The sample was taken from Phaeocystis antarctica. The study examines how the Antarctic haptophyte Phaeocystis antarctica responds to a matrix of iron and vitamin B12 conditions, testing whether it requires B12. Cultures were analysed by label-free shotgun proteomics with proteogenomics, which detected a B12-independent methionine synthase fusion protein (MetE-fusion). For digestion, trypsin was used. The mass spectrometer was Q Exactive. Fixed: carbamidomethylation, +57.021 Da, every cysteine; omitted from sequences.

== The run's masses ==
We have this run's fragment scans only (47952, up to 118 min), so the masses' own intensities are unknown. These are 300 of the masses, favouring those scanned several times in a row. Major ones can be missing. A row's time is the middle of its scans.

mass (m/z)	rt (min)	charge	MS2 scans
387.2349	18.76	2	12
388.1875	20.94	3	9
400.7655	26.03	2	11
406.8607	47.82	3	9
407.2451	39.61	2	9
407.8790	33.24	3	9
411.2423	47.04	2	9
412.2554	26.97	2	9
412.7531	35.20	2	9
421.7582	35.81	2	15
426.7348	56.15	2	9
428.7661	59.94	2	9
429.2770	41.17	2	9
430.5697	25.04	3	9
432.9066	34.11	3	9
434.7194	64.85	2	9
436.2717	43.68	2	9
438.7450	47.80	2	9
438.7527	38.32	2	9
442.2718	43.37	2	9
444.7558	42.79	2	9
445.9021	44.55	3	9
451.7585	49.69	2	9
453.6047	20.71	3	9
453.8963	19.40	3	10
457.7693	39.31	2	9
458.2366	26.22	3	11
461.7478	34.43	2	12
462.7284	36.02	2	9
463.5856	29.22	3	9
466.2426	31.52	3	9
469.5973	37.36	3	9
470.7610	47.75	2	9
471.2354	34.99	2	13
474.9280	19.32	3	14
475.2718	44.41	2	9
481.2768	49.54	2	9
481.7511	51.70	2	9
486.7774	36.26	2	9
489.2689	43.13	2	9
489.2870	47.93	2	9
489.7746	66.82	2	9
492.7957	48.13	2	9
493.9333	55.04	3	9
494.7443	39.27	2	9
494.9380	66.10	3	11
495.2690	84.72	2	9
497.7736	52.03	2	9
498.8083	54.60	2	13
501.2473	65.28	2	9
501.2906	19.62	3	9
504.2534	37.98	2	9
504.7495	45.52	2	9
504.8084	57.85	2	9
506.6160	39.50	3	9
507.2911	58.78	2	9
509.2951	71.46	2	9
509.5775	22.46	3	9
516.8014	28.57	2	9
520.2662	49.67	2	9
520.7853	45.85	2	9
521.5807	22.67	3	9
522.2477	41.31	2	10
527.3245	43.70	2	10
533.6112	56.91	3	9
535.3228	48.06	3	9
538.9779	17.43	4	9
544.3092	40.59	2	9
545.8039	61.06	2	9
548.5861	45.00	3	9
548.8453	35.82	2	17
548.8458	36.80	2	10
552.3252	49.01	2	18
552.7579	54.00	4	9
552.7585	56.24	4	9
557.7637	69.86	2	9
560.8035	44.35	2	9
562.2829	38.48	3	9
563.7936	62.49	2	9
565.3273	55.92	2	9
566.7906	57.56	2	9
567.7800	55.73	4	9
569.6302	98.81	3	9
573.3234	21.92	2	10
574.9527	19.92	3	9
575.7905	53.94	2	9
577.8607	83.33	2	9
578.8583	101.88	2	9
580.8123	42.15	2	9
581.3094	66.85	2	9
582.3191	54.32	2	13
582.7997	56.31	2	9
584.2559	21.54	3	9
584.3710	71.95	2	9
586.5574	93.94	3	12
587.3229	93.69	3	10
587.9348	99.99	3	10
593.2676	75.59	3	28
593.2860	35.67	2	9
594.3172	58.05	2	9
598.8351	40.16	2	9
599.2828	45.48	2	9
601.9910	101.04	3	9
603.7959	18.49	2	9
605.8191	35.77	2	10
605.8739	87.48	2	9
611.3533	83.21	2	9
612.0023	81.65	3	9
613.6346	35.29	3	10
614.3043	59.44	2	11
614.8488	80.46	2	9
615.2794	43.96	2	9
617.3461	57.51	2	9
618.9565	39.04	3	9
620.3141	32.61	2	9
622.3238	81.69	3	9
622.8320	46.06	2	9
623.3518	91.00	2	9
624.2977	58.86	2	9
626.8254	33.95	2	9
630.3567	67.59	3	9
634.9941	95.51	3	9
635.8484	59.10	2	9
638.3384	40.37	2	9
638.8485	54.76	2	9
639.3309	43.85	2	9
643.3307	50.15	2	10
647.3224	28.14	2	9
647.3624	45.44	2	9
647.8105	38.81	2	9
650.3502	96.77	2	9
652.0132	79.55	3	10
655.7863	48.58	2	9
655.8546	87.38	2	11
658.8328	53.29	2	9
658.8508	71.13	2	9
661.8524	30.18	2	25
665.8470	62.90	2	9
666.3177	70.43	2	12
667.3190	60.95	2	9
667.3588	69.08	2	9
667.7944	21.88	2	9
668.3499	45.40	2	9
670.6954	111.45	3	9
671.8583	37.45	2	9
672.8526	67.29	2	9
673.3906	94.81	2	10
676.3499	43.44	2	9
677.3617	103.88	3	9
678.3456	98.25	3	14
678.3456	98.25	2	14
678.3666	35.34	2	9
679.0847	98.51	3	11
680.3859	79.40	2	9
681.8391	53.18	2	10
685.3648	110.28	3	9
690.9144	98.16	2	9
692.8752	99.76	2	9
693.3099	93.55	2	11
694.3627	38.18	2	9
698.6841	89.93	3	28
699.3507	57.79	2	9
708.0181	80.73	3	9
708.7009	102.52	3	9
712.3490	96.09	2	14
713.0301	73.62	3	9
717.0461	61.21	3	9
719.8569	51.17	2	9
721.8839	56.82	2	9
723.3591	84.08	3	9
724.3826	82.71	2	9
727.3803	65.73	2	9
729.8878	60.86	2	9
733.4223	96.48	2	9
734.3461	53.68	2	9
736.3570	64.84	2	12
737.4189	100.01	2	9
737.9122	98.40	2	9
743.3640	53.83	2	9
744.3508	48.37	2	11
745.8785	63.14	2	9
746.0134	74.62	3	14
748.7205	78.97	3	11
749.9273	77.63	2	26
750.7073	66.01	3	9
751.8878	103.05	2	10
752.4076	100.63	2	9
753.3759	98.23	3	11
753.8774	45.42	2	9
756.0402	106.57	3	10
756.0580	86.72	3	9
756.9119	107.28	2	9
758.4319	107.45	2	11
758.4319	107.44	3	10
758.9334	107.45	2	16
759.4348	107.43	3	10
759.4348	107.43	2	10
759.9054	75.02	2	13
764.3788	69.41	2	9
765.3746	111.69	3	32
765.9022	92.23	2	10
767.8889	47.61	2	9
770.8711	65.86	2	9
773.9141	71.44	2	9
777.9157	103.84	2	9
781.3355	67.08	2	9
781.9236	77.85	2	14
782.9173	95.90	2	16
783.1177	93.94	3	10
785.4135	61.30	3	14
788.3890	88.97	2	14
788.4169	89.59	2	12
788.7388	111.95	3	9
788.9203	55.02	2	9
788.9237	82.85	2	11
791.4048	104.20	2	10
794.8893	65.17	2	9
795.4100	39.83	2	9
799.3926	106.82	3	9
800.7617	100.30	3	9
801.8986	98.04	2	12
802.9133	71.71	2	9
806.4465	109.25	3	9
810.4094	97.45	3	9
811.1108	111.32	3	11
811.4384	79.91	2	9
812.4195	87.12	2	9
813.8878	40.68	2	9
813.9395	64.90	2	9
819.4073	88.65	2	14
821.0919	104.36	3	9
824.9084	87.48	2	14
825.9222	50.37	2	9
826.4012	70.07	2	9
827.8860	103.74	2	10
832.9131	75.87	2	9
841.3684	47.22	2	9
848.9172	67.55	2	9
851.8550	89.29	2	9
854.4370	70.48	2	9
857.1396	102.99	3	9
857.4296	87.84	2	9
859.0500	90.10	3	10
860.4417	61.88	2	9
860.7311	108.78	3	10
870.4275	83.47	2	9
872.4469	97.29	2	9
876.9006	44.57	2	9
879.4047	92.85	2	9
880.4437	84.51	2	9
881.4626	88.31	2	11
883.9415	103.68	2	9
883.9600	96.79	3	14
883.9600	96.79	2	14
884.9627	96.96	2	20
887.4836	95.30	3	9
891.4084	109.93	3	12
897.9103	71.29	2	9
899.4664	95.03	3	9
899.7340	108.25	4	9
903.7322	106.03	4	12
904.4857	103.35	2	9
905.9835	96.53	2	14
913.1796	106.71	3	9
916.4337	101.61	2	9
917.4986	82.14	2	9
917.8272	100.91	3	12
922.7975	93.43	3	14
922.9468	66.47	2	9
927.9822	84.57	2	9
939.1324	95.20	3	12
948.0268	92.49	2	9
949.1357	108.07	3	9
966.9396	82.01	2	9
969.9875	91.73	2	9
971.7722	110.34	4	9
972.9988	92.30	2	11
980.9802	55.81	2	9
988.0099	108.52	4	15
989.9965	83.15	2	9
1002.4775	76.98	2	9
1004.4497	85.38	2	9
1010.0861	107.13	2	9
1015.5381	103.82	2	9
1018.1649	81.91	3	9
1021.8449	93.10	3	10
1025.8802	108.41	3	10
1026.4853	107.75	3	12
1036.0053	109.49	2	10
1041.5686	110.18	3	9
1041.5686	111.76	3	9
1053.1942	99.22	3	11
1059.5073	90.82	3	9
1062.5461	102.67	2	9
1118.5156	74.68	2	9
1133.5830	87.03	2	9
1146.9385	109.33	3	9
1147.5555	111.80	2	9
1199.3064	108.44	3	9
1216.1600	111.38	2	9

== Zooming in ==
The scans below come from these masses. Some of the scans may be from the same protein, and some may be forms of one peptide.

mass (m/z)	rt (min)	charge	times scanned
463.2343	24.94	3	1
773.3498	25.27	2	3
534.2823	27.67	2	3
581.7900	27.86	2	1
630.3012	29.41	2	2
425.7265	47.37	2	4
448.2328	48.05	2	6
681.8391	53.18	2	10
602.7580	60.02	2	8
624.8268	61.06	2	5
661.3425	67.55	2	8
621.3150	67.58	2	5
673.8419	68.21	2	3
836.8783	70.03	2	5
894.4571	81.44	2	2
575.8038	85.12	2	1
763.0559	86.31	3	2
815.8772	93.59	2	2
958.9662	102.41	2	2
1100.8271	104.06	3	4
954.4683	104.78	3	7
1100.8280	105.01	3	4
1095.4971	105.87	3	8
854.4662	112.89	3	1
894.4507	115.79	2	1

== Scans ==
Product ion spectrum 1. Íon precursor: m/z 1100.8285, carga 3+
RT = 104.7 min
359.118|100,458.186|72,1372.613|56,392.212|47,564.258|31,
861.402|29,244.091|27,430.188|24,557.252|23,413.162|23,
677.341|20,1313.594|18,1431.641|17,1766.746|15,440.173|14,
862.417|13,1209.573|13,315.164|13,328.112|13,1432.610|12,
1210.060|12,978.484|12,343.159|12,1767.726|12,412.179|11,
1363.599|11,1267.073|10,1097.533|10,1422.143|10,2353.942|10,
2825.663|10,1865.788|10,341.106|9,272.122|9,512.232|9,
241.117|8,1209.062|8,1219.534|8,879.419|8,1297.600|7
Peak labels: b3 at 244.09, int GDV at 272.12, int PDD at 328.11, b4-H2O at 341.11, int AGDV at 343.16, b4 at 359.12, y4 at 392.21, a5 at 430.19, b5-H2O at 440.17, b5 at 458.19, b6 at 557.25, y6 at 564.26, y7 at 677.34, y20^2 at 1209.06, y20^2 iso1 at 1209.57, b21^2 at 1219.53, y12 at 1297.60, y23-H2O^2 at 1363.60, y23^2 at 1372.61, y24^2 at 1422.14
Plausible peptides:
- DAGDVVPDDW[Dioxidation]LWARYPDGYDVWLGDGSTK: 0.20
- DAGDVVPDDWLW[Dioxidation]ARYPDGYDVWLGDGSTK: 0.20
From: Uncharacterized protein (PANT1444_LOCUS4317, A0A7S0E5Z5), if the peptide is right

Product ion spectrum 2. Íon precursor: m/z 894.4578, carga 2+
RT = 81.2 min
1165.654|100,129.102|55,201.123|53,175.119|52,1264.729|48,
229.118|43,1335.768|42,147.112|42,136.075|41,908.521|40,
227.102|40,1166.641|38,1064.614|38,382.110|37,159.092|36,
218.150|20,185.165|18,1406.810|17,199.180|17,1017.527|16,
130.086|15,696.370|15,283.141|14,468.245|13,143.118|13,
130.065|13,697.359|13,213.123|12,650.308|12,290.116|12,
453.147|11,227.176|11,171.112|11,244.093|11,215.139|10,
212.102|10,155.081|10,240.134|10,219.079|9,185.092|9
Peak labels: immonium Y at 136.08, int AV-CO at 143.12, int AV at 171.11, y1 at 175.12, int VT at 201.12, int M[Oxidation]A at 219.08, int M[Oxidation]AA at 290.12, b3 at 382.11, b4 at 453.15, y6 at 696.37, y8 at 908.52, y10 at 1064.61, y11 at 1165.65, y12 at 1264.73, y13 at 1335.77, y14 at 1406.81
Plausible peptides:
- M[Oxidation]SM[Oxidation]AAVTGVLVTYSGLR: 0.99
From: Uncharacterized protein (PANT1444_LOCUS4317, A0A7S0E5Z5)

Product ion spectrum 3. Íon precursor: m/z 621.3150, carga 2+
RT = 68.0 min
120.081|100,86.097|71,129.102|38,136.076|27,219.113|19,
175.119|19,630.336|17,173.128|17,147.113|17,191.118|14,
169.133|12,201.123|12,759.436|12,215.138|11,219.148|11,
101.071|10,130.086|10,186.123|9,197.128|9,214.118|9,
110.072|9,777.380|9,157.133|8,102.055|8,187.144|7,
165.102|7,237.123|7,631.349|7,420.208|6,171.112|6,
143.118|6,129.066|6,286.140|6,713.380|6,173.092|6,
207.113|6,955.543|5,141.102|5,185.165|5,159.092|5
Peak labels: immonium L/I at 86.10, immonium E at 102.06, immonium F at 120.08, y1-H2O at 129.10, y1-NH3 at 130.09, y1 at 147.11, int LS-CO at 173.13, a2 at 191.12, int LS at 201.12, b2 at 219.11, y4 at 420.21, y7-CH4SO at 713.38, y7 at 777.38
Plausible peptides:
- FAFVM[Oxidation]PLSGEK: 0.99
From: H(+)-exporting diphosphatase (PANT1444_LOCUS16352, A0A7S0HTM1)

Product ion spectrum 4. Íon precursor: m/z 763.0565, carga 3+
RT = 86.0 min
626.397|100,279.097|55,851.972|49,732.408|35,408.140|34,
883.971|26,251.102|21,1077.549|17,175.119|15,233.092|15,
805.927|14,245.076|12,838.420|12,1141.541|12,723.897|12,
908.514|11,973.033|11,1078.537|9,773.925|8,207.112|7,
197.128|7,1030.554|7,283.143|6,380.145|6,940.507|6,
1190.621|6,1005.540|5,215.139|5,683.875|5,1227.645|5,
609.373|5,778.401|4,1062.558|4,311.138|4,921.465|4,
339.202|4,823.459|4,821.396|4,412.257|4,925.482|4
Peak labels: y1 at 175.12, int DE at 245.08, a2 at 251.10, b2 at 279.10, int PLQ at 339.20, a3 at 380.15, b3 at 408.14, y5-NH3 at 609.37, y5 at 626.40, y11^2 at 683.88, y12-NH3^2 at 723.90, y12^2 at 732.41, y13-CH4SO^2 at 773.93, y13^2 at 805.93, y15-CH4SO^2 at 851.97, y15^2 at 883.97, y16-CH4SO^2 at 908.51, y7-H2O at 925.48, y16^2 at 940.51
Plausible peptides:
- YDEIGVM[Oxidation]PPLGRW[Oxidation]DPLQIR: 0.60
- YDEIGVM[Oxidation]PP[Oxidation]LGRWDPLQIR: 0.10
From: Uncharacterized protein (PANT1444_LOCUS4317, A0A7S0E5Z5), if the peptide is right

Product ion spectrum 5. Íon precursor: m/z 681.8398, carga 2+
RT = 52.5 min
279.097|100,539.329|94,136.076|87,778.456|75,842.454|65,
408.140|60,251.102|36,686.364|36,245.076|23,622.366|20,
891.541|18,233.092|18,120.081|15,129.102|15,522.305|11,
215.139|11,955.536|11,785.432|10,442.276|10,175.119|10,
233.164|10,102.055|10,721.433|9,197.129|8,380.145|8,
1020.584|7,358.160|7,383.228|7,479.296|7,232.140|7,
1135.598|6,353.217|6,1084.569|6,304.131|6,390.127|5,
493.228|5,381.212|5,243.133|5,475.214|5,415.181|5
Peak labels: immonium E at 102.06, immonium Y at 136.08, y1 at 175.12, int EI-CO at 215.14, y2 at 232.14, int EI at 243.13, int DE at 245.08, a2 at 251.10, b2 at 279.10, int GVM[Oxidation] at 304.13, int DEI at 358.16, a3 at 380.15, b3-H2O at 390.13, b3 at 408.14, int DEIG at 415.18, y4 at 442.28, y5-NH3 at 522.31, y5 at 539.33, y6-CH4SO at 622.37, y6 at 686.36, y7-CH4SO at 721.43, y8-CH4SO at 778.46, y7 at 785.43, y8 at 842.45, y9-CH4SO at 891.54, y9 at 955.54, y10-CH4SO at 1020.58
Plausible peptides:
- YDEIGVM[Oxidation]PPLGR: 0.99
From: Uncharacterized protein (PANT1444_LOCUS4317, A0A7S0E5Z5)

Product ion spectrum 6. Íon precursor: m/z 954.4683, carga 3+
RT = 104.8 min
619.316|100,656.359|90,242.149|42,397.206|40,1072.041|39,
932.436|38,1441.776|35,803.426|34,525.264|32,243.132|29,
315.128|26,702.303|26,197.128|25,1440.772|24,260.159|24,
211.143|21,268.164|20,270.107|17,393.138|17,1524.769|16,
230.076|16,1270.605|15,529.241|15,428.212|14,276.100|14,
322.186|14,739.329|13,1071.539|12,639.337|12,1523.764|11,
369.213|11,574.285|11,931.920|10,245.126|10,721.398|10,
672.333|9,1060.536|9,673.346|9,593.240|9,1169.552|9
Peak labels: y2-H2O at 242.15, y2-NH3 at 243.13, y2 at 260.16, int PIG at 268.16, int GEQ at 315.13, int PIGE at 397.21, y4-H2O at 428.21, int PIGEQ at 525.26, b6 at 593.24, y6-NH3 at 639.34, y6 at 656.36, b14^2 at 739.33, y7 at 803.43, b18^2 at 931.92
Plausible peptides:
- GAMM[Dioxidation]GITGM[Oxidation]LIHESLTGNPVFPIGEQL: 0.25
- GAM[Dioxidation]MGITGM[Oxidation]LIHESLTGNPVFPIGEQL: 0.15
From: Uncharacterized protein (PANT1444_LOCUS4317, A0A7S0E5Z5), if the peptide is right

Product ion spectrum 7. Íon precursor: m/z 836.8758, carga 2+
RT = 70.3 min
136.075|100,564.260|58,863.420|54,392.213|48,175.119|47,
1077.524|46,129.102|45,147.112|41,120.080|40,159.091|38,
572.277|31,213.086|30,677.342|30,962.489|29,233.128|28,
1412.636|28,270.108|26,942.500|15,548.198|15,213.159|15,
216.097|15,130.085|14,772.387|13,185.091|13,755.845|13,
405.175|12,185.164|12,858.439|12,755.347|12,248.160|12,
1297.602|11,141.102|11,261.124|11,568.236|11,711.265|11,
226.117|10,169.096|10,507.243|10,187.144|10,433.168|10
Peak labels: y1-H2O at 129.10, y1-NH3 at 130.09, immonium Y at 136.08, y1 at 147.11, immonium W at 159.09, int PD-CO at 185.09, int PD at 213.09, a2 at 233.13, y2 at 248.16, b2 at 261.12, int PDG at 270.11, y4 at 392.21, a4 at 405.18, b4 at 433.17, y5 at 507.24, int PDGYD at 548.20, y6 at 564.26, y7 at 677.34, b6 at 711.27, y14^2 at 755.35, y14^2 iso1 at 755.85, y8 at 863.42, y9 at 962.49, y10 at 1077.52, y12 at 1297.60, y13 at 1412.64
Plausible peptides:
- YPDGYDVWLGDGSTK: 0.99
From: Uncharacterized protein (PANT1444_LOCUS4317, A0A7S0E5Z5)

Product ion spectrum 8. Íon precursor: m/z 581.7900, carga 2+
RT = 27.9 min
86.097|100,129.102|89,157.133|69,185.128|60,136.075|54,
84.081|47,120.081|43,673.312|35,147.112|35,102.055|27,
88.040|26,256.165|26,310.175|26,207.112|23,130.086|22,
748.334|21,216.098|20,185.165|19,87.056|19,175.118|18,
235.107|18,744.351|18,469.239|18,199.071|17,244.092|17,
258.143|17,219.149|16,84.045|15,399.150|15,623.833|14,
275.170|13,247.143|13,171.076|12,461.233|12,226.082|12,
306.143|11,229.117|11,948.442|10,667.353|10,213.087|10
Peak labels: immonium Q-NH3 at 84.05, immonium K-NH3 at 84.08, immonium L/I at 86.10, immonium D at 88.04, y1-H2O at 129.10, y1-NH3 at 130.09, immonium Y at 136.08, y1 at 147.11, a2 at 157.13, b2 at 185.13, int AY-CO at 207.11, int PD at 213.09, int DQ-CO at 216.10, int AY at 235.11, int DQ at 244.09, b3 at 256.17, y2-NH3 at 258.14, y2 at 275.17, int AYA at 306.14, int PDAD at 399.15, y4 at 461.23, y6 at 673.31, y7 at 744.35
Plausible peptides:
- ALAYAPDADQK: 0.99
From: Uncharacterized protein (PANT1444_LOCUS6534, A0A7S0EF01)

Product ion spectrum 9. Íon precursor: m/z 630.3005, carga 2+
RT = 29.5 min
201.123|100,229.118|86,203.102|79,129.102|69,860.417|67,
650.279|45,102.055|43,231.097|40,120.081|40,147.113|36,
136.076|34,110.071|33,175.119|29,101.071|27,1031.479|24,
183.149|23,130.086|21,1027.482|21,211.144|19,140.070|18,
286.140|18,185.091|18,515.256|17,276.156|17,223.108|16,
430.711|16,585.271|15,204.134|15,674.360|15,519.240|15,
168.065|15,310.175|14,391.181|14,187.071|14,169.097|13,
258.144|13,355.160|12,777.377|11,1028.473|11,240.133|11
Peak labels: immonium Q at 101.07, immonium E at 102.06, y1-H2O at 129.10, y1-NH3 at 130.09, y1 at 147.11, int PI-CO at 183.15, int EG at 187.07, a2 at 201.12, int PI at 211.14, b2 at 229.12, a3 at 258.14, y2 at 276.16, b3 at 286.14, y3 at 391.18, y7^2 at 430.71, y4 at 519.24, int PIMQD at 585.27, y5 at 650.28, y7 at 860.42, y9 at 1031.48
Plausible peptides:
- VEGNPIMQDEK: 0.99
From: inorganic diphosphatase (PANT1444_LOCUS14568, A0A7S0EXL4)

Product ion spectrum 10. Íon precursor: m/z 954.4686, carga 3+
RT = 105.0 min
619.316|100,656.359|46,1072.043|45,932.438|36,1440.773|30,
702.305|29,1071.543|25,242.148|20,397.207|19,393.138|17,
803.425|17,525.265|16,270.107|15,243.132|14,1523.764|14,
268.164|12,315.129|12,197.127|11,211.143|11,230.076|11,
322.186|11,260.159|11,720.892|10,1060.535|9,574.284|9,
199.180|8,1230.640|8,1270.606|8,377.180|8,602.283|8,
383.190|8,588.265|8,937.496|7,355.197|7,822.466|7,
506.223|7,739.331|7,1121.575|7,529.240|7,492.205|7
Peak labels: y2-H2O at 242.15, y2-NH3 at 243.13, y2 at 260.16, y6 at 656.36, b14^2 at 739.33, y7 at 803.43
Plausible peptides:
- GAMM[Dioxidation]GITGM[Oxidation]LIHESLTGNPVFPIGEQL: 0.15
- GAM[Dioxidation]M[Oxidation]GITGMLIHESLTGNPVFPIGEQL: 0.10
- GAM[Dioxidation]MGITGM[Oxidation]LIHESLTGNPVFPIGEQL: 0.10
From: Uncharacterized protein (PANT1444_LOCUS4317, A0A7S0E5Z5), if the peptide is right

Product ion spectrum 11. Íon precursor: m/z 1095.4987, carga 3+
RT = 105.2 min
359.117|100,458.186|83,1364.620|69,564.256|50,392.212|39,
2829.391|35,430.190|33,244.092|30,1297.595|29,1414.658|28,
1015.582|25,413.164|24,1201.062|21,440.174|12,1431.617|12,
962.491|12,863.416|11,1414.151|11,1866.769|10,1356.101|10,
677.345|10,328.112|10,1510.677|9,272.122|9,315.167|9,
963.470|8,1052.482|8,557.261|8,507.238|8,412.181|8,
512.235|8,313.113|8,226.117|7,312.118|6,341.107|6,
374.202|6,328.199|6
Peak labels: b3 at 244.09, int GDV at 272.12, int PDD at 328.11, b4-H2O at 341.11, b4 at 359.12, y4-H2O at 374.20, y4 at 392.21, a5 at 430.19, b5-H2O at 440.17, b5 at 458.19, y5 at 507.24, b6 at 557.26, y6 at 564.26, y7 at 677.35, y8 at 863.42, y9 at 962.49, y20^2 at 1201.06, y12 at 1297.60, y23-NH3^2 at 1356.10, y23^2 at 1364.62, y24^2 at 1414.15, y24^2 iso1 at 1414.66
Plausible peptides:
- DAGDVVPDDW[Oxidation]LWARYPDGYDVWLGDGSTK: 0.15
- DAGDVVPDDWLW[Oxidation]ARYPDGYDVWLGDGSTK: 0.15
From: Uncharacterized protein (PANT1444_LOCUS4317, A0A7S0E5Z5), if the peptide is right

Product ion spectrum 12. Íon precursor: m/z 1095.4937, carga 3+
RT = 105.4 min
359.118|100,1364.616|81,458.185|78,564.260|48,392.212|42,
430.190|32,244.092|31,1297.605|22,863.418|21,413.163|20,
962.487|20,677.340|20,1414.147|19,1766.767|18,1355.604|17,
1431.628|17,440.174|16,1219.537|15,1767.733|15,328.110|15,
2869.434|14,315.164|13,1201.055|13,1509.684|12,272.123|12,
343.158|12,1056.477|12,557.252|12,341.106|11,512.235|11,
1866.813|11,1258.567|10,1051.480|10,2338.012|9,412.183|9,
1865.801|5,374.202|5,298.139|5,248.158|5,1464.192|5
Against scan 7, the neutral mass is about 1611.72 Da heavier. The peaks in common include scan 7's y2, y4, y6, y7, y8, y9 and y12.
Peak labels: b3 at 244.09, y2 at 248.16, int GDV at 272.12, int PDD at 328.11, b4-H2O at 341.11, int AGDV at 343.16, b4 at 359.12, y4-H2O at 374.20, y4 at 392.21, a5 at 430.19, b5-H2O at 440.17, b5 at 458.19, b6 at 557.25, y6 at 564.26, y7 at 677.34, y8 at 863.42, y9 at 962.49, y18^2 at 1051.48, y20^2 at 1201.06, y21^2 at 1258.57, y12 at 1297.61, y23-H2O^2 at 1355.60, y23^2 at 1364.62, y24^2 at 1414.15, y14 at 1509.68
Plausible peptides:
- DAGDVVPDDWLW[Oxidation]ARYPDGYDVWLGDGSTK: 0.65
From: Uncharacterized protein (PANT1444_LOCUS4317, A0A7S0E5Z5), if the peptide is right

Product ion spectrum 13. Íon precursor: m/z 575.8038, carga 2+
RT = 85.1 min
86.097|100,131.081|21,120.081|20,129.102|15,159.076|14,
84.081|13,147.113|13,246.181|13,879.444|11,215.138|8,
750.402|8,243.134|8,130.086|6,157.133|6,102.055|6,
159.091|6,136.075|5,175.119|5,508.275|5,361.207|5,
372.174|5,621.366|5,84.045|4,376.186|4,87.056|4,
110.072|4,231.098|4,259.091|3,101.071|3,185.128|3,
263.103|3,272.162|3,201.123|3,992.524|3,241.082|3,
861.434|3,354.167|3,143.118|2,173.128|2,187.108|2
Peak labels: immonium E-H2O at 84.05, immonium K-NH3 at 84.08, immonium L/I at 86.10, immonium E at 102.06, immonium F at 120.08, y1-H2O at 129.10, y1-NH3 at 130.09, a2 at 131.08, y1 at 147.11, int AI-CO at 157.13, b2 at 159.08, int AI at 185.13, int IE-CO at 215.14, int EE-CO at 231.10, int EE-H2O at 241.08, int IE at 243.13, y2 at 246.18, int EE at 259.09, int FD at 263.10, b3 at 272.16, int IEE-H2O at 354.17, y3 at 361.21, int IEE at 372.17, int LFD at 376.19, y4 at 508.28, y5 at 621.37, y6 at 750.40, y7-H2O at 861.43, y7 at 879.44, y8 at 992.52
Plausible peptides:
- SAIEELFDVK: 0.99
From: Large ribosomal subunit protein uL23c (rpl23, G9FI65)

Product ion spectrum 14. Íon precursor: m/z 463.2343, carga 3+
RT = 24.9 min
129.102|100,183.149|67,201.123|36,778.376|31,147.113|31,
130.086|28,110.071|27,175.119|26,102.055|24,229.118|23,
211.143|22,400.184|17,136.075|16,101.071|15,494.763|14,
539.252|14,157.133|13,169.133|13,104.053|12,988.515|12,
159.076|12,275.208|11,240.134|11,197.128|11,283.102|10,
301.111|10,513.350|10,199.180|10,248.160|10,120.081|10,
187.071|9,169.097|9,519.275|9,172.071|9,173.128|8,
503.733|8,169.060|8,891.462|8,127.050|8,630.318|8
Against scan 9, the neutral mass is about 128.09 Da heavier. Shared peaks include that scan's b2 and y1. Shifted by that mass, divided by the ion's charge: that scan's y3 to 519.28 (y4 here), y5 to 778.38 (y6 here), y7 to 988.52 (y8 here), y7^2 to 494.76 (y8^2 here).
Peak labels: immonium Q at 101.07, immonium E at 102.06, immonium M at 104.05, y1-H2O at 129.10, y1-NH3 at 130.09, y1 at 147.11, a2 at 201.12, b2 at 229.12, y2 at 275.21, b4 at 400.18, y8^2 at 494.76, y4 at 519.28, y5-NH3 at 630.32, y6 at 778.38, y7 at 891.46, y8 at 988.52
Plausible peptides:
- VEGNPIMQDEKK: 0.99
From: inorganic diphosphatase (PANT1444_LOCUS14568, A0A7S0EXL4)

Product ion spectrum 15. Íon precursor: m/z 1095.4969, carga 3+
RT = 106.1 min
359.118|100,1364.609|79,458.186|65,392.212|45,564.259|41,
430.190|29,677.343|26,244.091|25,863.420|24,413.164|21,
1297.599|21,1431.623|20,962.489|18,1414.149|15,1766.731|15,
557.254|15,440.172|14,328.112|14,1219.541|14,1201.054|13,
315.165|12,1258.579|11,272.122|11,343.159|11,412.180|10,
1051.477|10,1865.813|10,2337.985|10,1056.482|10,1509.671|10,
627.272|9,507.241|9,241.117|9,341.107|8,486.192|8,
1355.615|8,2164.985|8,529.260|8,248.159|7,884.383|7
Relative to scan 7, the neutral mass is about 1611.73 Da heavier. Recurring here: that scan's y2, y4, y5, y6, y7, y8, y9 and y12.
Peak labels: b3 at 244.09, y2 at 248.16, int GDV at 272.12, int PDD at 328.11, b4-H2O at 341.11, int AGDV at 343.16, b4 at 359.12, y4 at 392.21, a5 at 430.19, b5-H2O at 440.17, b5 at 458.19, y5 at 507.24, a6 at 529.26, b6 at 557.25, y6 at 564.26, int PDDWL at 627.27, y7 at 677.34, y8 at 863.42, y9 at 962.49, y18^2 at 1051.48, y20^2 at 1201.05, y21^2 at 1258.58, y12 at 1297.60, y23-H2O^2 at 1355.62, y23^2 at 1364.61, y24^2 at 1414.15, y14 at 1509.67
Plausible peptides:
- DAGDVVPDDWLW[Oxidation]ARYPDGYDVWLGDGSTK: 0.65
From: Uncharacterized protein (PANT1444_LOCUS4317, A0A7S0E5Z5), if the peptide is right

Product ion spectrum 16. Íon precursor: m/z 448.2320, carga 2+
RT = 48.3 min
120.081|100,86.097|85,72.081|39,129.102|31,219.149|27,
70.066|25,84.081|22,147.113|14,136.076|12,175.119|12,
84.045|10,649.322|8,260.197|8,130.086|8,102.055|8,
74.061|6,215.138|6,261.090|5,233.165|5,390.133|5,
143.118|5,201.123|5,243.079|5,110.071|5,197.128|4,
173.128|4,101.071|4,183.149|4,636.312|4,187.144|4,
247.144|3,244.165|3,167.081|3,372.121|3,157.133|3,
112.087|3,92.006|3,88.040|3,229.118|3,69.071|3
Peak labels: immonium V at 72.08, immonium E-H2O at 84.05, immonium K-NH3 at 84.08, immonium L/I at 86.10, immonium E at 102.06, immonium F at 120.08, y1-H2O at 129.10, y1-NH3 at 130.09, y1 at 147.11, int VE-CO at 201.12, a2 at 219.15, int VE at 229.12, int EM-H2O at 243.08, b2 at 247.14, y2 at 260.20, int EM at 261.09, int EME-H2O at 372.12, int EME at 390.13, y5 at 649.32
Plausible peptides:
- FVEMEIK: 0.85
From: Uncharacterized protein (PANT1444_LOCUS4317, A0A7S0E5Z5)

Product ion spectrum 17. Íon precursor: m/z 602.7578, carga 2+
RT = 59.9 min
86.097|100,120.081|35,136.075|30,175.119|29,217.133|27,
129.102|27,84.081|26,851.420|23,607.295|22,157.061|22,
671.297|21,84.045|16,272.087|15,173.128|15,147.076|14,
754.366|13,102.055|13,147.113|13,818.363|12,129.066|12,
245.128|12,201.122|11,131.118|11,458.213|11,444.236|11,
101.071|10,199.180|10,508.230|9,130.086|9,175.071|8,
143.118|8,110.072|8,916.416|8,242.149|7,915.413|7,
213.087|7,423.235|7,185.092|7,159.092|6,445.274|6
Peak labels: immonium F at 120.08, immonium Y at 136.08, a2 at 147.08, b2-H2O at 157.06, immonium W at 159.09, b2 at 175.07, y1 at 175.12, b3-H2O at 272.09, y3-CH4SO at 444.24, y6^2 at 458.21, y3 at 508.23, y4-CH4SO at 607.30, y4 at 671.30, y5-CH4SO at 754.37, y5 at 818.36, y6-CH4SO at 851.42, y6 at 915.41, y6 iso1 at 916.42
Plausible peptides:
- SSDPFYWM[Oxidation]R: 0.99
From: Translocon Sec61/SecY plug domain-containing protein (PANT1444_LOCUS4137, A0A7S0E7Q3)

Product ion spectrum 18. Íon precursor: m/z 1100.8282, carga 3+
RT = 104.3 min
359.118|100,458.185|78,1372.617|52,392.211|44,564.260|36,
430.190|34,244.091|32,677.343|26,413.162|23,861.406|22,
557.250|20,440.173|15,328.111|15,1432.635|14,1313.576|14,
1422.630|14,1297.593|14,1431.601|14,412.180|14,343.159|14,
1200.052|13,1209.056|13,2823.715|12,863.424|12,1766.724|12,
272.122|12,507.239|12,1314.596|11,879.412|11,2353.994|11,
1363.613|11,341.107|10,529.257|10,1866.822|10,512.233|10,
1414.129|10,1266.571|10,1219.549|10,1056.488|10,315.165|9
Peak labels: b3 at 244.09, int GDV at 272.12, int PDD at 328.11, b4-H2O at 341.11, int AGDV at 343.16, b4 at 359.12, y4 at 392.21, a5 at 430.19, b5-H2O at 440.17, b5 at 458.19, y5 at 507.24, a6 at 529.26, b6 at 557.25, y6 at 564.26, y7 at 677.34, y8 at 863.42, y20-H2O^2 at 1200.05, y20^2 at 1209.06, y21^2 at 1266.57, y12 at 1297.59, y23-H2O^2 at 1363.61, y23^2 at 1372.62
Plausible peptides:
- DAGDVVPDDW[Dioxidation]LWARYPDGYDVWLGDGSTK: 0.20
- DAGDVVPDDWLW[Dioxidation]ARYPDGYDVWLGDGSTK: 0.20
From: Uncharacterized protein (PANT1444_LOCUS4317, A0A7S0E5Z5), if the peptide is right

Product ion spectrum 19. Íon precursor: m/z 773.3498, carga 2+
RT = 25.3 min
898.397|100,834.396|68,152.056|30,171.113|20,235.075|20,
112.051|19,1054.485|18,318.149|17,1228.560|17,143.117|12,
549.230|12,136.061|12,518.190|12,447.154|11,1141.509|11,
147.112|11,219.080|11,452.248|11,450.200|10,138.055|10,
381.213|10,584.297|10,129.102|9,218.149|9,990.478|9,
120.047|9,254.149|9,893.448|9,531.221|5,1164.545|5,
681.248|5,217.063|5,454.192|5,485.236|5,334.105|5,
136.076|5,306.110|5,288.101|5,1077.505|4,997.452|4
Peak labels: y1-H2O at 129.10, immonium Y at 136.08, a2 at 143.12, y1 at 147.11, b2 at 171.11, int M[Oxidation]S-H2O at 217.06, y2 at 218.15, int AM[Oxidation] at 219.08, int M[Oxidation]S at 235.08, b3-CH4SO at 254.15, int AM[Oxidation]S-H2O at 288.10, int AM[Oxidation]S at 306.11, b3 at 318.15, int M[Oxidation]DA at 334.11, y3 at 381.21, int PSM[Oxidation]D at 447.15, y4 at 452.25, b6-CH4SO at 485.24, int PSM[Oxidation]DA at 518.19, b6-H2O at 531.22, b6 at 549.23, y8-CH4SO at 834.40, y8 at 898.40, y9 at 997.45, y10 at 1054.49, y11 at 1141.51, y12-CH4SO at 1164.55, y12 at 1228.56
Plausible peptides:
- VAM[Oxidation]SSGVPSM[Oxidation]DAYAK: 0.99
From: Uncharacterized protein (PANT1444_LOCUS6534, A0A7S0EF01)

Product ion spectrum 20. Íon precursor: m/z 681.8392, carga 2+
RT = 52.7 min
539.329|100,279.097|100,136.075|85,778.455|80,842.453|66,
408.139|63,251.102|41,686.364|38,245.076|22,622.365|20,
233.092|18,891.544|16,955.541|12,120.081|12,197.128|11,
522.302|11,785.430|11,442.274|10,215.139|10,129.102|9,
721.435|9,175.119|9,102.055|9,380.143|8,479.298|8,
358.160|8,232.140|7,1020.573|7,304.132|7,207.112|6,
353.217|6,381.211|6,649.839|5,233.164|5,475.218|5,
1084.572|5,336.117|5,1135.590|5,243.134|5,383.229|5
Same precursor as scan 5 and at about the same time. Shared peaks include scan 5's y1, y2, y4, y5, y6, y7, y8 and y9.
Peak labels: immonium E at 102.06, immonium Y at 136.08, y1 at 175.12, int EI-CO at 215.14, y2 at 232.14, int EI at 243.13, int DE at 245.08, a2 at 251.10, b2 at 279.10, int GVM[Oxidation] at 304.13, int DEI at 358.16, a3 at 380.14, b3 at 408.14, y4 at 442.27, y5-NH3 at 522.30, y5 at 539.33, y6-CH4SO at 622.37, prec-CH4SO^2 at 649.84, y6 at 686.36, y7-CH4SO at 721.44, y8-CH4SO at 778.46, y7 at 785.43, y8 at 842.45, y9-CH4SO at 891.54, y9 at 955.54, y10 at 1084.57
Plausible peptides:
- YDEIGVM[Oxidation]PPLGR: 0.99
From: Uncharacterized protein (PANT1444_LOCUS4317, A0A7S0E5Z5)

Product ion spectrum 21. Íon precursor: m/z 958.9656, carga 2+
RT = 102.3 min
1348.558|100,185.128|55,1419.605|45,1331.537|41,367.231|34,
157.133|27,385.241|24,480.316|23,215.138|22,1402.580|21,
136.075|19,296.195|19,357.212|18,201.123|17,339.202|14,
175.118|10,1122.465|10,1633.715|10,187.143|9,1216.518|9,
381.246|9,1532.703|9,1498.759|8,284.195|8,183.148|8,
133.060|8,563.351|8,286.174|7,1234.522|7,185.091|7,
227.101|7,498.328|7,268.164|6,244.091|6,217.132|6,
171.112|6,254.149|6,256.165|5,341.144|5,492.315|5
Peak labels: y1 at 133.06, a2 at 157.13, b2 at 185.13, int TL-CO at 187.14, int VT at 201.12, int TL at 215.14, int PE at 227.10, y2-H2O at 244.09, int TLA-H2O at 268.16, b3 at 284.20, int TLA at 286.17, int PEN at 341.14, b4-H2O at 367.23, b4 at 385.24, b5-H2O at 480.32, b5 at 498.33, y9 at 1122.47, y11-NH3 at 1331.54, y11 at 1348.56, y12-NH3 at 1402.58, y12 at 1419.61, y14 at 1633.72
Plausible peptides:
- AIVTLAPENSITFFEEN + a sodium ion in place of a proton (+21.982 Da) (site open): 0.40
From: Large ribosomal subunit protein uL23c (rpl23, G9FI65), if the peptide is right

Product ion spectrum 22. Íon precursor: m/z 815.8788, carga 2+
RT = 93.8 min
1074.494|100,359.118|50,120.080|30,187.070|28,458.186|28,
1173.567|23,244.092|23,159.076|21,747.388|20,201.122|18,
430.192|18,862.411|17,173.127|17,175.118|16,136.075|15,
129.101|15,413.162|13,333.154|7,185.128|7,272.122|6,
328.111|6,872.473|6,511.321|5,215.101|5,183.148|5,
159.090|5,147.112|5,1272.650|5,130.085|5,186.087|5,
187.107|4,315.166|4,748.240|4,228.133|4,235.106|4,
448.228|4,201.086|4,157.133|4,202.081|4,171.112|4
Peak labels: a2 at 159.08, immonium W at 159.09, y1 at 175.12, b2 at 187.07, int DV-CO at 187.11, int DV at 215.10, b3 at 244.09, int GDV at 272.12, int PDD at 328.11, b4 at 359.12, a5 at 430.19, y3 at 448.23, b5 at 458.19, y5 at 747.39, y6 at 862.41, y8 at 1074.49, y9 at 1173.57
Plausible peptides:
- DAGDVVPDDWLW[Oxidation]AR: 0.70
From: Uncharacterized protein (PANT1444_LOCUS4317, A0A7S0E5Z5), if the peptide is right

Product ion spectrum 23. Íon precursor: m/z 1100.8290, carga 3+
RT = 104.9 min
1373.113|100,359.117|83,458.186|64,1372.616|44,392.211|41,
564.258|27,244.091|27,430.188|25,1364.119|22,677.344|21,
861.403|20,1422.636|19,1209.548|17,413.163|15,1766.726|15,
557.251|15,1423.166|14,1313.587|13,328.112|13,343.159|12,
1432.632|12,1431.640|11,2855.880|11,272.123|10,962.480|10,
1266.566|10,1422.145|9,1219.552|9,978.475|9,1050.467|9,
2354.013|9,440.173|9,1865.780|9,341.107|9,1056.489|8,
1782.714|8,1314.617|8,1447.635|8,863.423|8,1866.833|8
Peak labels: b3 at 244.09, int GDV at 272.12, int PDD at 328.11, b4-H2O at 341.11, int AGDV at 343.16, b4 at 359.12, y4 at 392.21, a5 at 430.19, b5-H2O at 440.17, b5 at 458.19, b6 at 557.25, y6 at 564.26, y7 at 677.34, y8 at 863.42, y9 at 962.48, y21^2 at 1266.57, y23^2 at 1372.62, y23^2 iso1 at 1373.11, y24^2 at 1422.15, y24^2 iso1 at 1422.64
Plausible peptides:
- DAGDVVPDDW[Dioxidation]LWARYPDGYDVWLGDGSTK: 0.20
- DAGDVVPDDWLW[Dioxidation]ARYPDGYDVWLGDGSTK: 0.20
From: Uncharacterized protein (PANT1444_LOCUS4317, A0A7S0E5Z5), if the peptide is right

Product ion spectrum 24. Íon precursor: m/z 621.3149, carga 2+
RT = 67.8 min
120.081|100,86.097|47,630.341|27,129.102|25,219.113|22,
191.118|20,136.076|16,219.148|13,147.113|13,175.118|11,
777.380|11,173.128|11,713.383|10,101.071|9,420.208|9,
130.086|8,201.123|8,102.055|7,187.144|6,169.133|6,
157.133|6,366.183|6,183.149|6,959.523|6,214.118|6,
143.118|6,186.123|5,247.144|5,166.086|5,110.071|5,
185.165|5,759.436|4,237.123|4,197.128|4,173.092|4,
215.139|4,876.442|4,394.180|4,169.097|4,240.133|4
The same precursor as scan 3 and at about the same time. The peaks in common include scan 3's b2, y1, y4 and y7.
Peak labels: immonium L/I at 86.10, immonium E at 102.06, immonium F at 120.08, y1-H2O at 129.10, y1-NH3 at 130.09, y1 at 147.11, int LS-CO at 173.13, a2 at 191.12, int LS at 201.12, b2 at 219.11, int FV-CO at 219.15, int FV at 247.14, b3 at 366.18, int FVM[Oxidation] at 394.18, y4 at 420.21, y6 at 630.34, y7-CH4SO at 713.38, y7 at 777.38, y8 at 876.44, y9-CH4SO at 959.52
Plausible peptides:
- FAFVM[Oxidation]PLSGEK: 0.99
From: H(+)-exporting diphosphatase (PANT1444_LOCUS16352, A0A7S0HTM1)

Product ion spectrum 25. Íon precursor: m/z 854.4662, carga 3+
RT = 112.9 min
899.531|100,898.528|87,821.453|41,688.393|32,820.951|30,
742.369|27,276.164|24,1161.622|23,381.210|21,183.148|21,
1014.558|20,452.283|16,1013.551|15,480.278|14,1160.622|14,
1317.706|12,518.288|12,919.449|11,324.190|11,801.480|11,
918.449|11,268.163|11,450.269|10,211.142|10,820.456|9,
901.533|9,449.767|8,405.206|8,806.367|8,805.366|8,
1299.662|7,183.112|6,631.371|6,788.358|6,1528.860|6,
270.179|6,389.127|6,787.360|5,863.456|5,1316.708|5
Peak labels: y8 at 863.46, b9 at 918.45, b9 iso1 at 919.45, y15-H2O at 1528.86
Plausible peptides:
- GTLM[Oxidation]ELGISPIITSGLVM[Oxidation]QLLAGSK: 0.60
From: Translocon Sec61/SecY plug domain-containing protein (PANT1444_LOCUS4137, A0A7S0E7Q3), if the peptide is right

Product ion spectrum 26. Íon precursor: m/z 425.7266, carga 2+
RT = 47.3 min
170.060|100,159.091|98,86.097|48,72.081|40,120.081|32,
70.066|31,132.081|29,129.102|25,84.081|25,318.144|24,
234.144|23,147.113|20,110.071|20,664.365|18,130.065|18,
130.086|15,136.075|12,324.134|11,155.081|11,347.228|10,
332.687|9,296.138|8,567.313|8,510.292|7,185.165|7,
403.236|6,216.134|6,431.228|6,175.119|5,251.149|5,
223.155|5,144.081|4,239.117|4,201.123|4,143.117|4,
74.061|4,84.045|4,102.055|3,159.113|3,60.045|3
Peak labels: immonium S at 60.05, immonium P at 70.07, immonium K-NH3 at 84.08, immonium L/I at 86.10, y1-H2O at 129.10, y1-NH3 at 130.09, immonium Y at 136.08, y1 at 147.11, int PG at 155.08, immonium W at 159.09, int LS at 201.12, y2-H2O at 216.13, y2 at 234.14, int PGY at 318.14, y6^2 at 332.69, y3 at 347.23, int PGYL at 431.23, y4 at 510.29, y5 at 567.31, y6 at 664.37
Plausible peptides:
- WPGYLSK: 0.99
From: Uncharacterized protein (PANT1444_LOCUS9088, A0A7S0HJG8)

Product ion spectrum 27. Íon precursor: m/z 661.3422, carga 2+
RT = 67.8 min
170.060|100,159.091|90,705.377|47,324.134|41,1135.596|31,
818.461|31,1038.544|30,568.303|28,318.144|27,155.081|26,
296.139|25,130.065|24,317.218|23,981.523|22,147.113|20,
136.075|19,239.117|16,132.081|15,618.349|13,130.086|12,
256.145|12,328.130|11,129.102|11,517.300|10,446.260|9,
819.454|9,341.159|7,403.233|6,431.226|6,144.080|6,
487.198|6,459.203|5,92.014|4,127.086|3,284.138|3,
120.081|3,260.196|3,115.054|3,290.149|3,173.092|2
Peak labels: int PG-CO at 127.09, y1-H2O at 129.10, y1-NH3 at 130.09, immonium Y at 136.08, y1 at 147.11, int PG at 155.08, immonium W at 159.09, int TA at 173.09, a2 at 256.15, y2 at 260.20, b2 at 284.14, y3 at 317.22, int PGY at 318.14, b3 at 341.16, int PGYL at 431.23, y4 at 446.26, y5 at 517.30, y11^2 at 568.30, y6 at 618.35, y7 at 705.38, y8 at 818.46, y9 at 981.52, y10 at 1038.54, y11 at 1135.60
Plausible peptides:
- WPGYLSTAEGIK: 0.99
From: Uncharacterized protein (PANT1444_LOCUS4317, A0A7S0E5Z5)

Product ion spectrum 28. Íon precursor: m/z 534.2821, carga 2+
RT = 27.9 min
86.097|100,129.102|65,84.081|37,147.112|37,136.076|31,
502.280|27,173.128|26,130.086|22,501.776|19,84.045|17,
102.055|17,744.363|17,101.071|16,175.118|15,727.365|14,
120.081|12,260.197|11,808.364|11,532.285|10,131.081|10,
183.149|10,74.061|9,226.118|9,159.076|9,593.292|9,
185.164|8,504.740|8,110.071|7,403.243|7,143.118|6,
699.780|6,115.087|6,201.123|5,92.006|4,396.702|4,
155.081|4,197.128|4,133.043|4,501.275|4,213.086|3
Peak labels: immonium E-H2O at 84.05, immonium K-NH3 at 84.08, immonium L/I at 86.10, immonium E at 102.06, immonium F at 120.08, y1-H2O at 129.10, y1-NH3 at 130.09, y1 at 147.11, y2 at 260.20, b3 at 403.24, prec-CH4SO^2 at 502.28, b4 at 532.29, b6-CH4SO at 744.36, b6 at 808.36
Plausible peptides:
- RFVEM[Oxidation]EIK: 0.70
From: Uncharacterized protein (PANT1444_LOCUS4317, A0A7S0E5Z5), if the peptide is right

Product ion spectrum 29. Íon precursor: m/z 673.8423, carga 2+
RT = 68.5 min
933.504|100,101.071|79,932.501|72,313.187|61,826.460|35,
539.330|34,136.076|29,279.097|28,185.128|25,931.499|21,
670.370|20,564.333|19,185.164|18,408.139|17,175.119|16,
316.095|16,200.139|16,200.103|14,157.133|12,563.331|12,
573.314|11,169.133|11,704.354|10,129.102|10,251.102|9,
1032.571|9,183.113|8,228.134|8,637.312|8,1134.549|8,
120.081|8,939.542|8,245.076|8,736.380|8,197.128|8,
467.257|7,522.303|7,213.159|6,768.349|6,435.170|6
Relative to scan 20, the neutral mass is about 15.99 Da lighter. The peaks in common include that scan's b2, b3, y1 and y5. Shifted by that mass: scan 20's y6 to 670.37, y8 to 826.46, y9 to 939.54.
Peak labels: immonium Y at 136.08, y1 at 175.12, a2 at 251.10, b2 at 279.10, b3 at 408.14, y5-NH3 at 522.30, y5 at 539.33, y6 at 670.37, y8 at 826.46, y9 at 939.54
Plausible peptides:
- YDEIGVMPPLGR: 0.99
From: Uncharacterized protein (PANT1444_LOCUS4317, A0A7S0E5Z5)

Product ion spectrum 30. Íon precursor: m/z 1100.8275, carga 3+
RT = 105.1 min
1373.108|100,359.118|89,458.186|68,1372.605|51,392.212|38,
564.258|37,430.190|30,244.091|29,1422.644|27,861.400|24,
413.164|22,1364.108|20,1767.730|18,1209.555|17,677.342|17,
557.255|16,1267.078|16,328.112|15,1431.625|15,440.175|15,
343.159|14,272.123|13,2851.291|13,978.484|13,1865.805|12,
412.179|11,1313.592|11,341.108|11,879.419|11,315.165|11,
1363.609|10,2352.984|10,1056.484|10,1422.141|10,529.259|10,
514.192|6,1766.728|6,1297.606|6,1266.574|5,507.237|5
Peak labels: b3 at 244.09, int GDV at 272.12, int PDD at 328.11, b4-H2O at 341.11, int AGDV at 343.16, b4 at 359.12, y4 at 392.21, a5 at 430.19, b5-H2O at 440.18, b5 at 458.19, y5 at 507.24, a6 at 529.26, b6 at 557.26, y6 at 564.26, y7 at 677.34, y21^2 at 1266.57, y21^2 iso1 at 1267.08, y12 at 1297.61, y23-H2O^2 at 1363.61, y23-H2O^2 iso1 at 1364.11, y23^2 at 1372.61, y23^2 iso1 at 1373.11, y24^2 at 1422.14, y24^2 iso1 at 1422.64
Plausible peptides:
- DAGDVVPDDW[Dioxidation]LWARYPDGYDVWLGDGSTK: 0.15
- DAGDVVPDDWLW[Dioxidation]ARYPDGYDVWLGDGSTK: 0.15
From: Uncharacterized protein (PANT1444_LOCUS4317, A0A7S0E5Z5), if the peptide is right

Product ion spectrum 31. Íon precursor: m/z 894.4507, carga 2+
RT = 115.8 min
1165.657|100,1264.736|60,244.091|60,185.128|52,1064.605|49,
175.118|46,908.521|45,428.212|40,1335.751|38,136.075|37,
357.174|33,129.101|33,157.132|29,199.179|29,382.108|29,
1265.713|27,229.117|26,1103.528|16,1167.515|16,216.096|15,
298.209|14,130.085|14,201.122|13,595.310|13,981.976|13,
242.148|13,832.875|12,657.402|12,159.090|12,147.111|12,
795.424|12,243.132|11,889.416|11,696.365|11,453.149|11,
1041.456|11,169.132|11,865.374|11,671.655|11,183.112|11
Same precursor as scan 2, but 35 min later. Shared peaks include that scan's b4, y1, y6, y8, y10, y11, y12 and y13.
Peak labels: immonium Y at 136.08, y1 at 175.12, int VT-H2O at 183.11, int VT at 201.12, int AAV at 242.15, b3 at 382.11, b4 at 453.15, y5 at 595.31, y6 at 696.37, y7 at 795.42, y8 at 908.52, y10 at 1064.61, y11 at 1165.66, y12 at 1264.74, y13 at 1335.75
Plausible peptides:
- M[Oxidation]SM[Oxidation]AAVTGVLVTYSGLR: 0.90
From: Uncharacterized protein (PANT1444_LOCUS4317, A0A7S0E5Z5)

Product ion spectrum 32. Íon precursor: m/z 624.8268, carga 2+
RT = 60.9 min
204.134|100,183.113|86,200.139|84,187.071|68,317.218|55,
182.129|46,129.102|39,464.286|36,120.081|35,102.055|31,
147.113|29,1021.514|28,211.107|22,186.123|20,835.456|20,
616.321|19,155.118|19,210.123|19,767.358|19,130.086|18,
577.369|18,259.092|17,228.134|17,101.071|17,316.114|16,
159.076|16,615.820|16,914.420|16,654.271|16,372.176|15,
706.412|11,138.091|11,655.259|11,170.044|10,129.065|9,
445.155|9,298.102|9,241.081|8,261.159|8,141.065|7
Peak labels: a1 at 101.07, immonium E at 102.06, immonium F at 120.08, y1-H2O at 129.10, y1-NH3 at 130.09, y1 at 147.11, int GE-CO at 159.08, y2-H2O at 186.12, int GE at 187.07, a2 at 200.14, y2 at 204.13, b2-H2O at 210.12, b2-NH3 at 211.11, b2 at 228.13, int EE-H2O at 241.08, int EE at 259.09, int LF at 261.16, int GEE-H2O at 298.10, int GEE at 316.11, y3 at 317.22, int EEL at 372.18, int GEEE at 445.16, y4 at 464.29, y5 at 577.37, prec-H2O^2 at 615.82, prec-H2O^2 iso1 at 616.32, b6-H2O at 654.27, b6-NH3 at 655.26, y6 at 706.41, b7-H2O at 767.36, y7 at 835.46, b8-H2O at 914.42, y9 at 1021.51
Plausible peptides:
- QVGEEELFLGK: 0.99
From: Uncharacterized protein (PANT1444_LOCUS4317, A0A7S0E5Z5)

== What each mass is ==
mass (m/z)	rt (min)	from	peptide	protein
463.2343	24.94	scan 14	VEGNPIMQDEKK	inorganic diphosphatase (A0A7S0EXL4)
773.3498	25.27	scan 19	VAM[Oxidation]SSGVPSM[Oxidation]DAYAK	Uncharacterized protein (A0A7S0EF01)
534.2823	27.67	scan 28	RFVEM[Oxidation]EIK (uncertain)	Uncharacterized protein (A0A7S0E5Z5), if the peptide is right
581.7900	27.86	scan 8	ALAYAPDADQK	Uncharacterized protein (A0A7S0EF01)
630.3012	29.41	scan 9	VEGNPIMQDEK	inorganic diphosphatase (A0A7S0EXL4)
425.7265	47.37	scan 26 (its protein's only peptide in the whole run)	WPGYLSK	Uncharacterized protein (A0A7S0HJG8) (rests on one peptide)
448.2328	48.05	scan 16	FVEMEIK	Uncharacterized protein (A0A7S0E5Z5)
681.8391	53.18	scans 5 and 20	YDEIGVM[Oxidation]PPLGR	Uncharacterized protein (A0A7S0E5Z5)
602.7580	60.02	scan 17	SSDPFYWM[Oxidation]R	Translocon Sec61/SecY plug domain-containing protein (A0A7S0E7Q3)
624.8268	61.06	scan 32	QVGEEELFLGK	Uncharacterized protein (A0A7S0E5Z5)
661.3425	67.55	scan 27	WPGYLSTAEGIK	Uncharacterized protein (A0A7S0E5Z5)
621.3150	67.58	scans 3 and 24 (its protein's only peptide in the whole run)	FAFVM[Oxidation]PLSGEK	H(+)-exporting diphosphatase (A0A7S0HTM1) (rests on one peptide)
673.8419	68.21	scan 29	YDEIGVMPPLGR	Uncharacterized protein (A0A7S0E5Z5)
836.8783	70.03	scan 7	YPDGYDVWLGDGSTK	Uncharacterized protein (A0A7S0E5Z5)
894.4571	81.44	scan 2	M[Oxidation]SM[Oxidation]AAVTGVLVTYSGLR	Uncharacterized protein (A0A7S0E5Z5)
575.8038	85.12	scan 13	SAIEELFDVK	rpl23
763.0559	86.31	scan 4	YDEIGVM[Oxidation]PPLGRW[Oxidation]DPLQIR (uncertain)	Uncharacterized protein (A0A7S0E5Z5), if the peptide is right
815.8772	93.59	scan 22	DAGDVVPDDWLW[Oxidation]AR (uncertain)	Uncharacterized protein (A0A7S0E5Z5), if the peptide is right
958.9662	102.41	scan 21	AIVTLAPENSITFFEEN + a sodium ion in place of a proton (+21.982 Da) (site open) (only a guess)	rpl23, if the peptide is right
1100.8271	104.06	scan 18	DAGDVVPDDW[Dioxidation]LWARYPDGYDVWLGDGSTK (only a guess)	Uncharacterized protein (A0A7S0E5Z5), if the peptide is right
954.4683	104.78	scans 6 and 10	GAMM[Dioxidation]GITGM[Oxidation]LIHESLTGNPVFPIGEQL (only a guess)	Uncharacterized protein (A0A7S0E5Z5), if the peptide is right
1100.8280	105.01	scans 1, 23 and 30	DAGDVVPDDW[Dioxidation]LWARYPDGYDVWLGDGSTK (only a guess)	Uncharacterized protein (A0A7S0E5Z5), if the peptide is right
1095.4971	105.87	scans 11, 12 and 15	DAGDVVPDDWLW[Oxidation]ARYPDGYDVWLGDGSTK (uncertain)	Uncharacterized protein (A0A7S0E5Z5), if the peptide is right
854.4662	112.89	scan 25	GTLM[Oxidation]ELGISPIITSGLVM[Oxidation]QLLAGSK (uncertain)	Translocon Sec61/SecY plug domain-containing protein (A0A7S0E7Q3), if the peptide is right
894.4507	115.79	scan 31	M[Oxidation]SM[Oxidation]AAVTGVLVTYSGLR	Uncharacterized protein (A0A7S0E5Z5)

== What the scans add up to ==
- Scans 2, 5, 7, 16, 20, 27, 29, 31 and 32: 6 peptides of Uncharacterized protein (PANT1444_LOCUS4317, A0A7S0E5Z5). These scans cover residues 91-102, 119-125, 129-157 and 213-238 of its 277 residues. Scans 1, 4, 6, 10, 11, 12, 15, 18, 22, 23, 28 and 30 may belong here too.
- Scans 8 and 19: 2 peptides of Uncharacterized protein (PANT1444_LOCUS6534, A0A7S0EF01). These scans cover residues 475-489 and 924-934 of its 1226 residues.
- Scans 9 and 14: 2 peptides of inorganic diphosphatase (PANT1444_LOCUS14568, A0A7S0EXL4). These scans cover residues 104-115 of its 280 residues.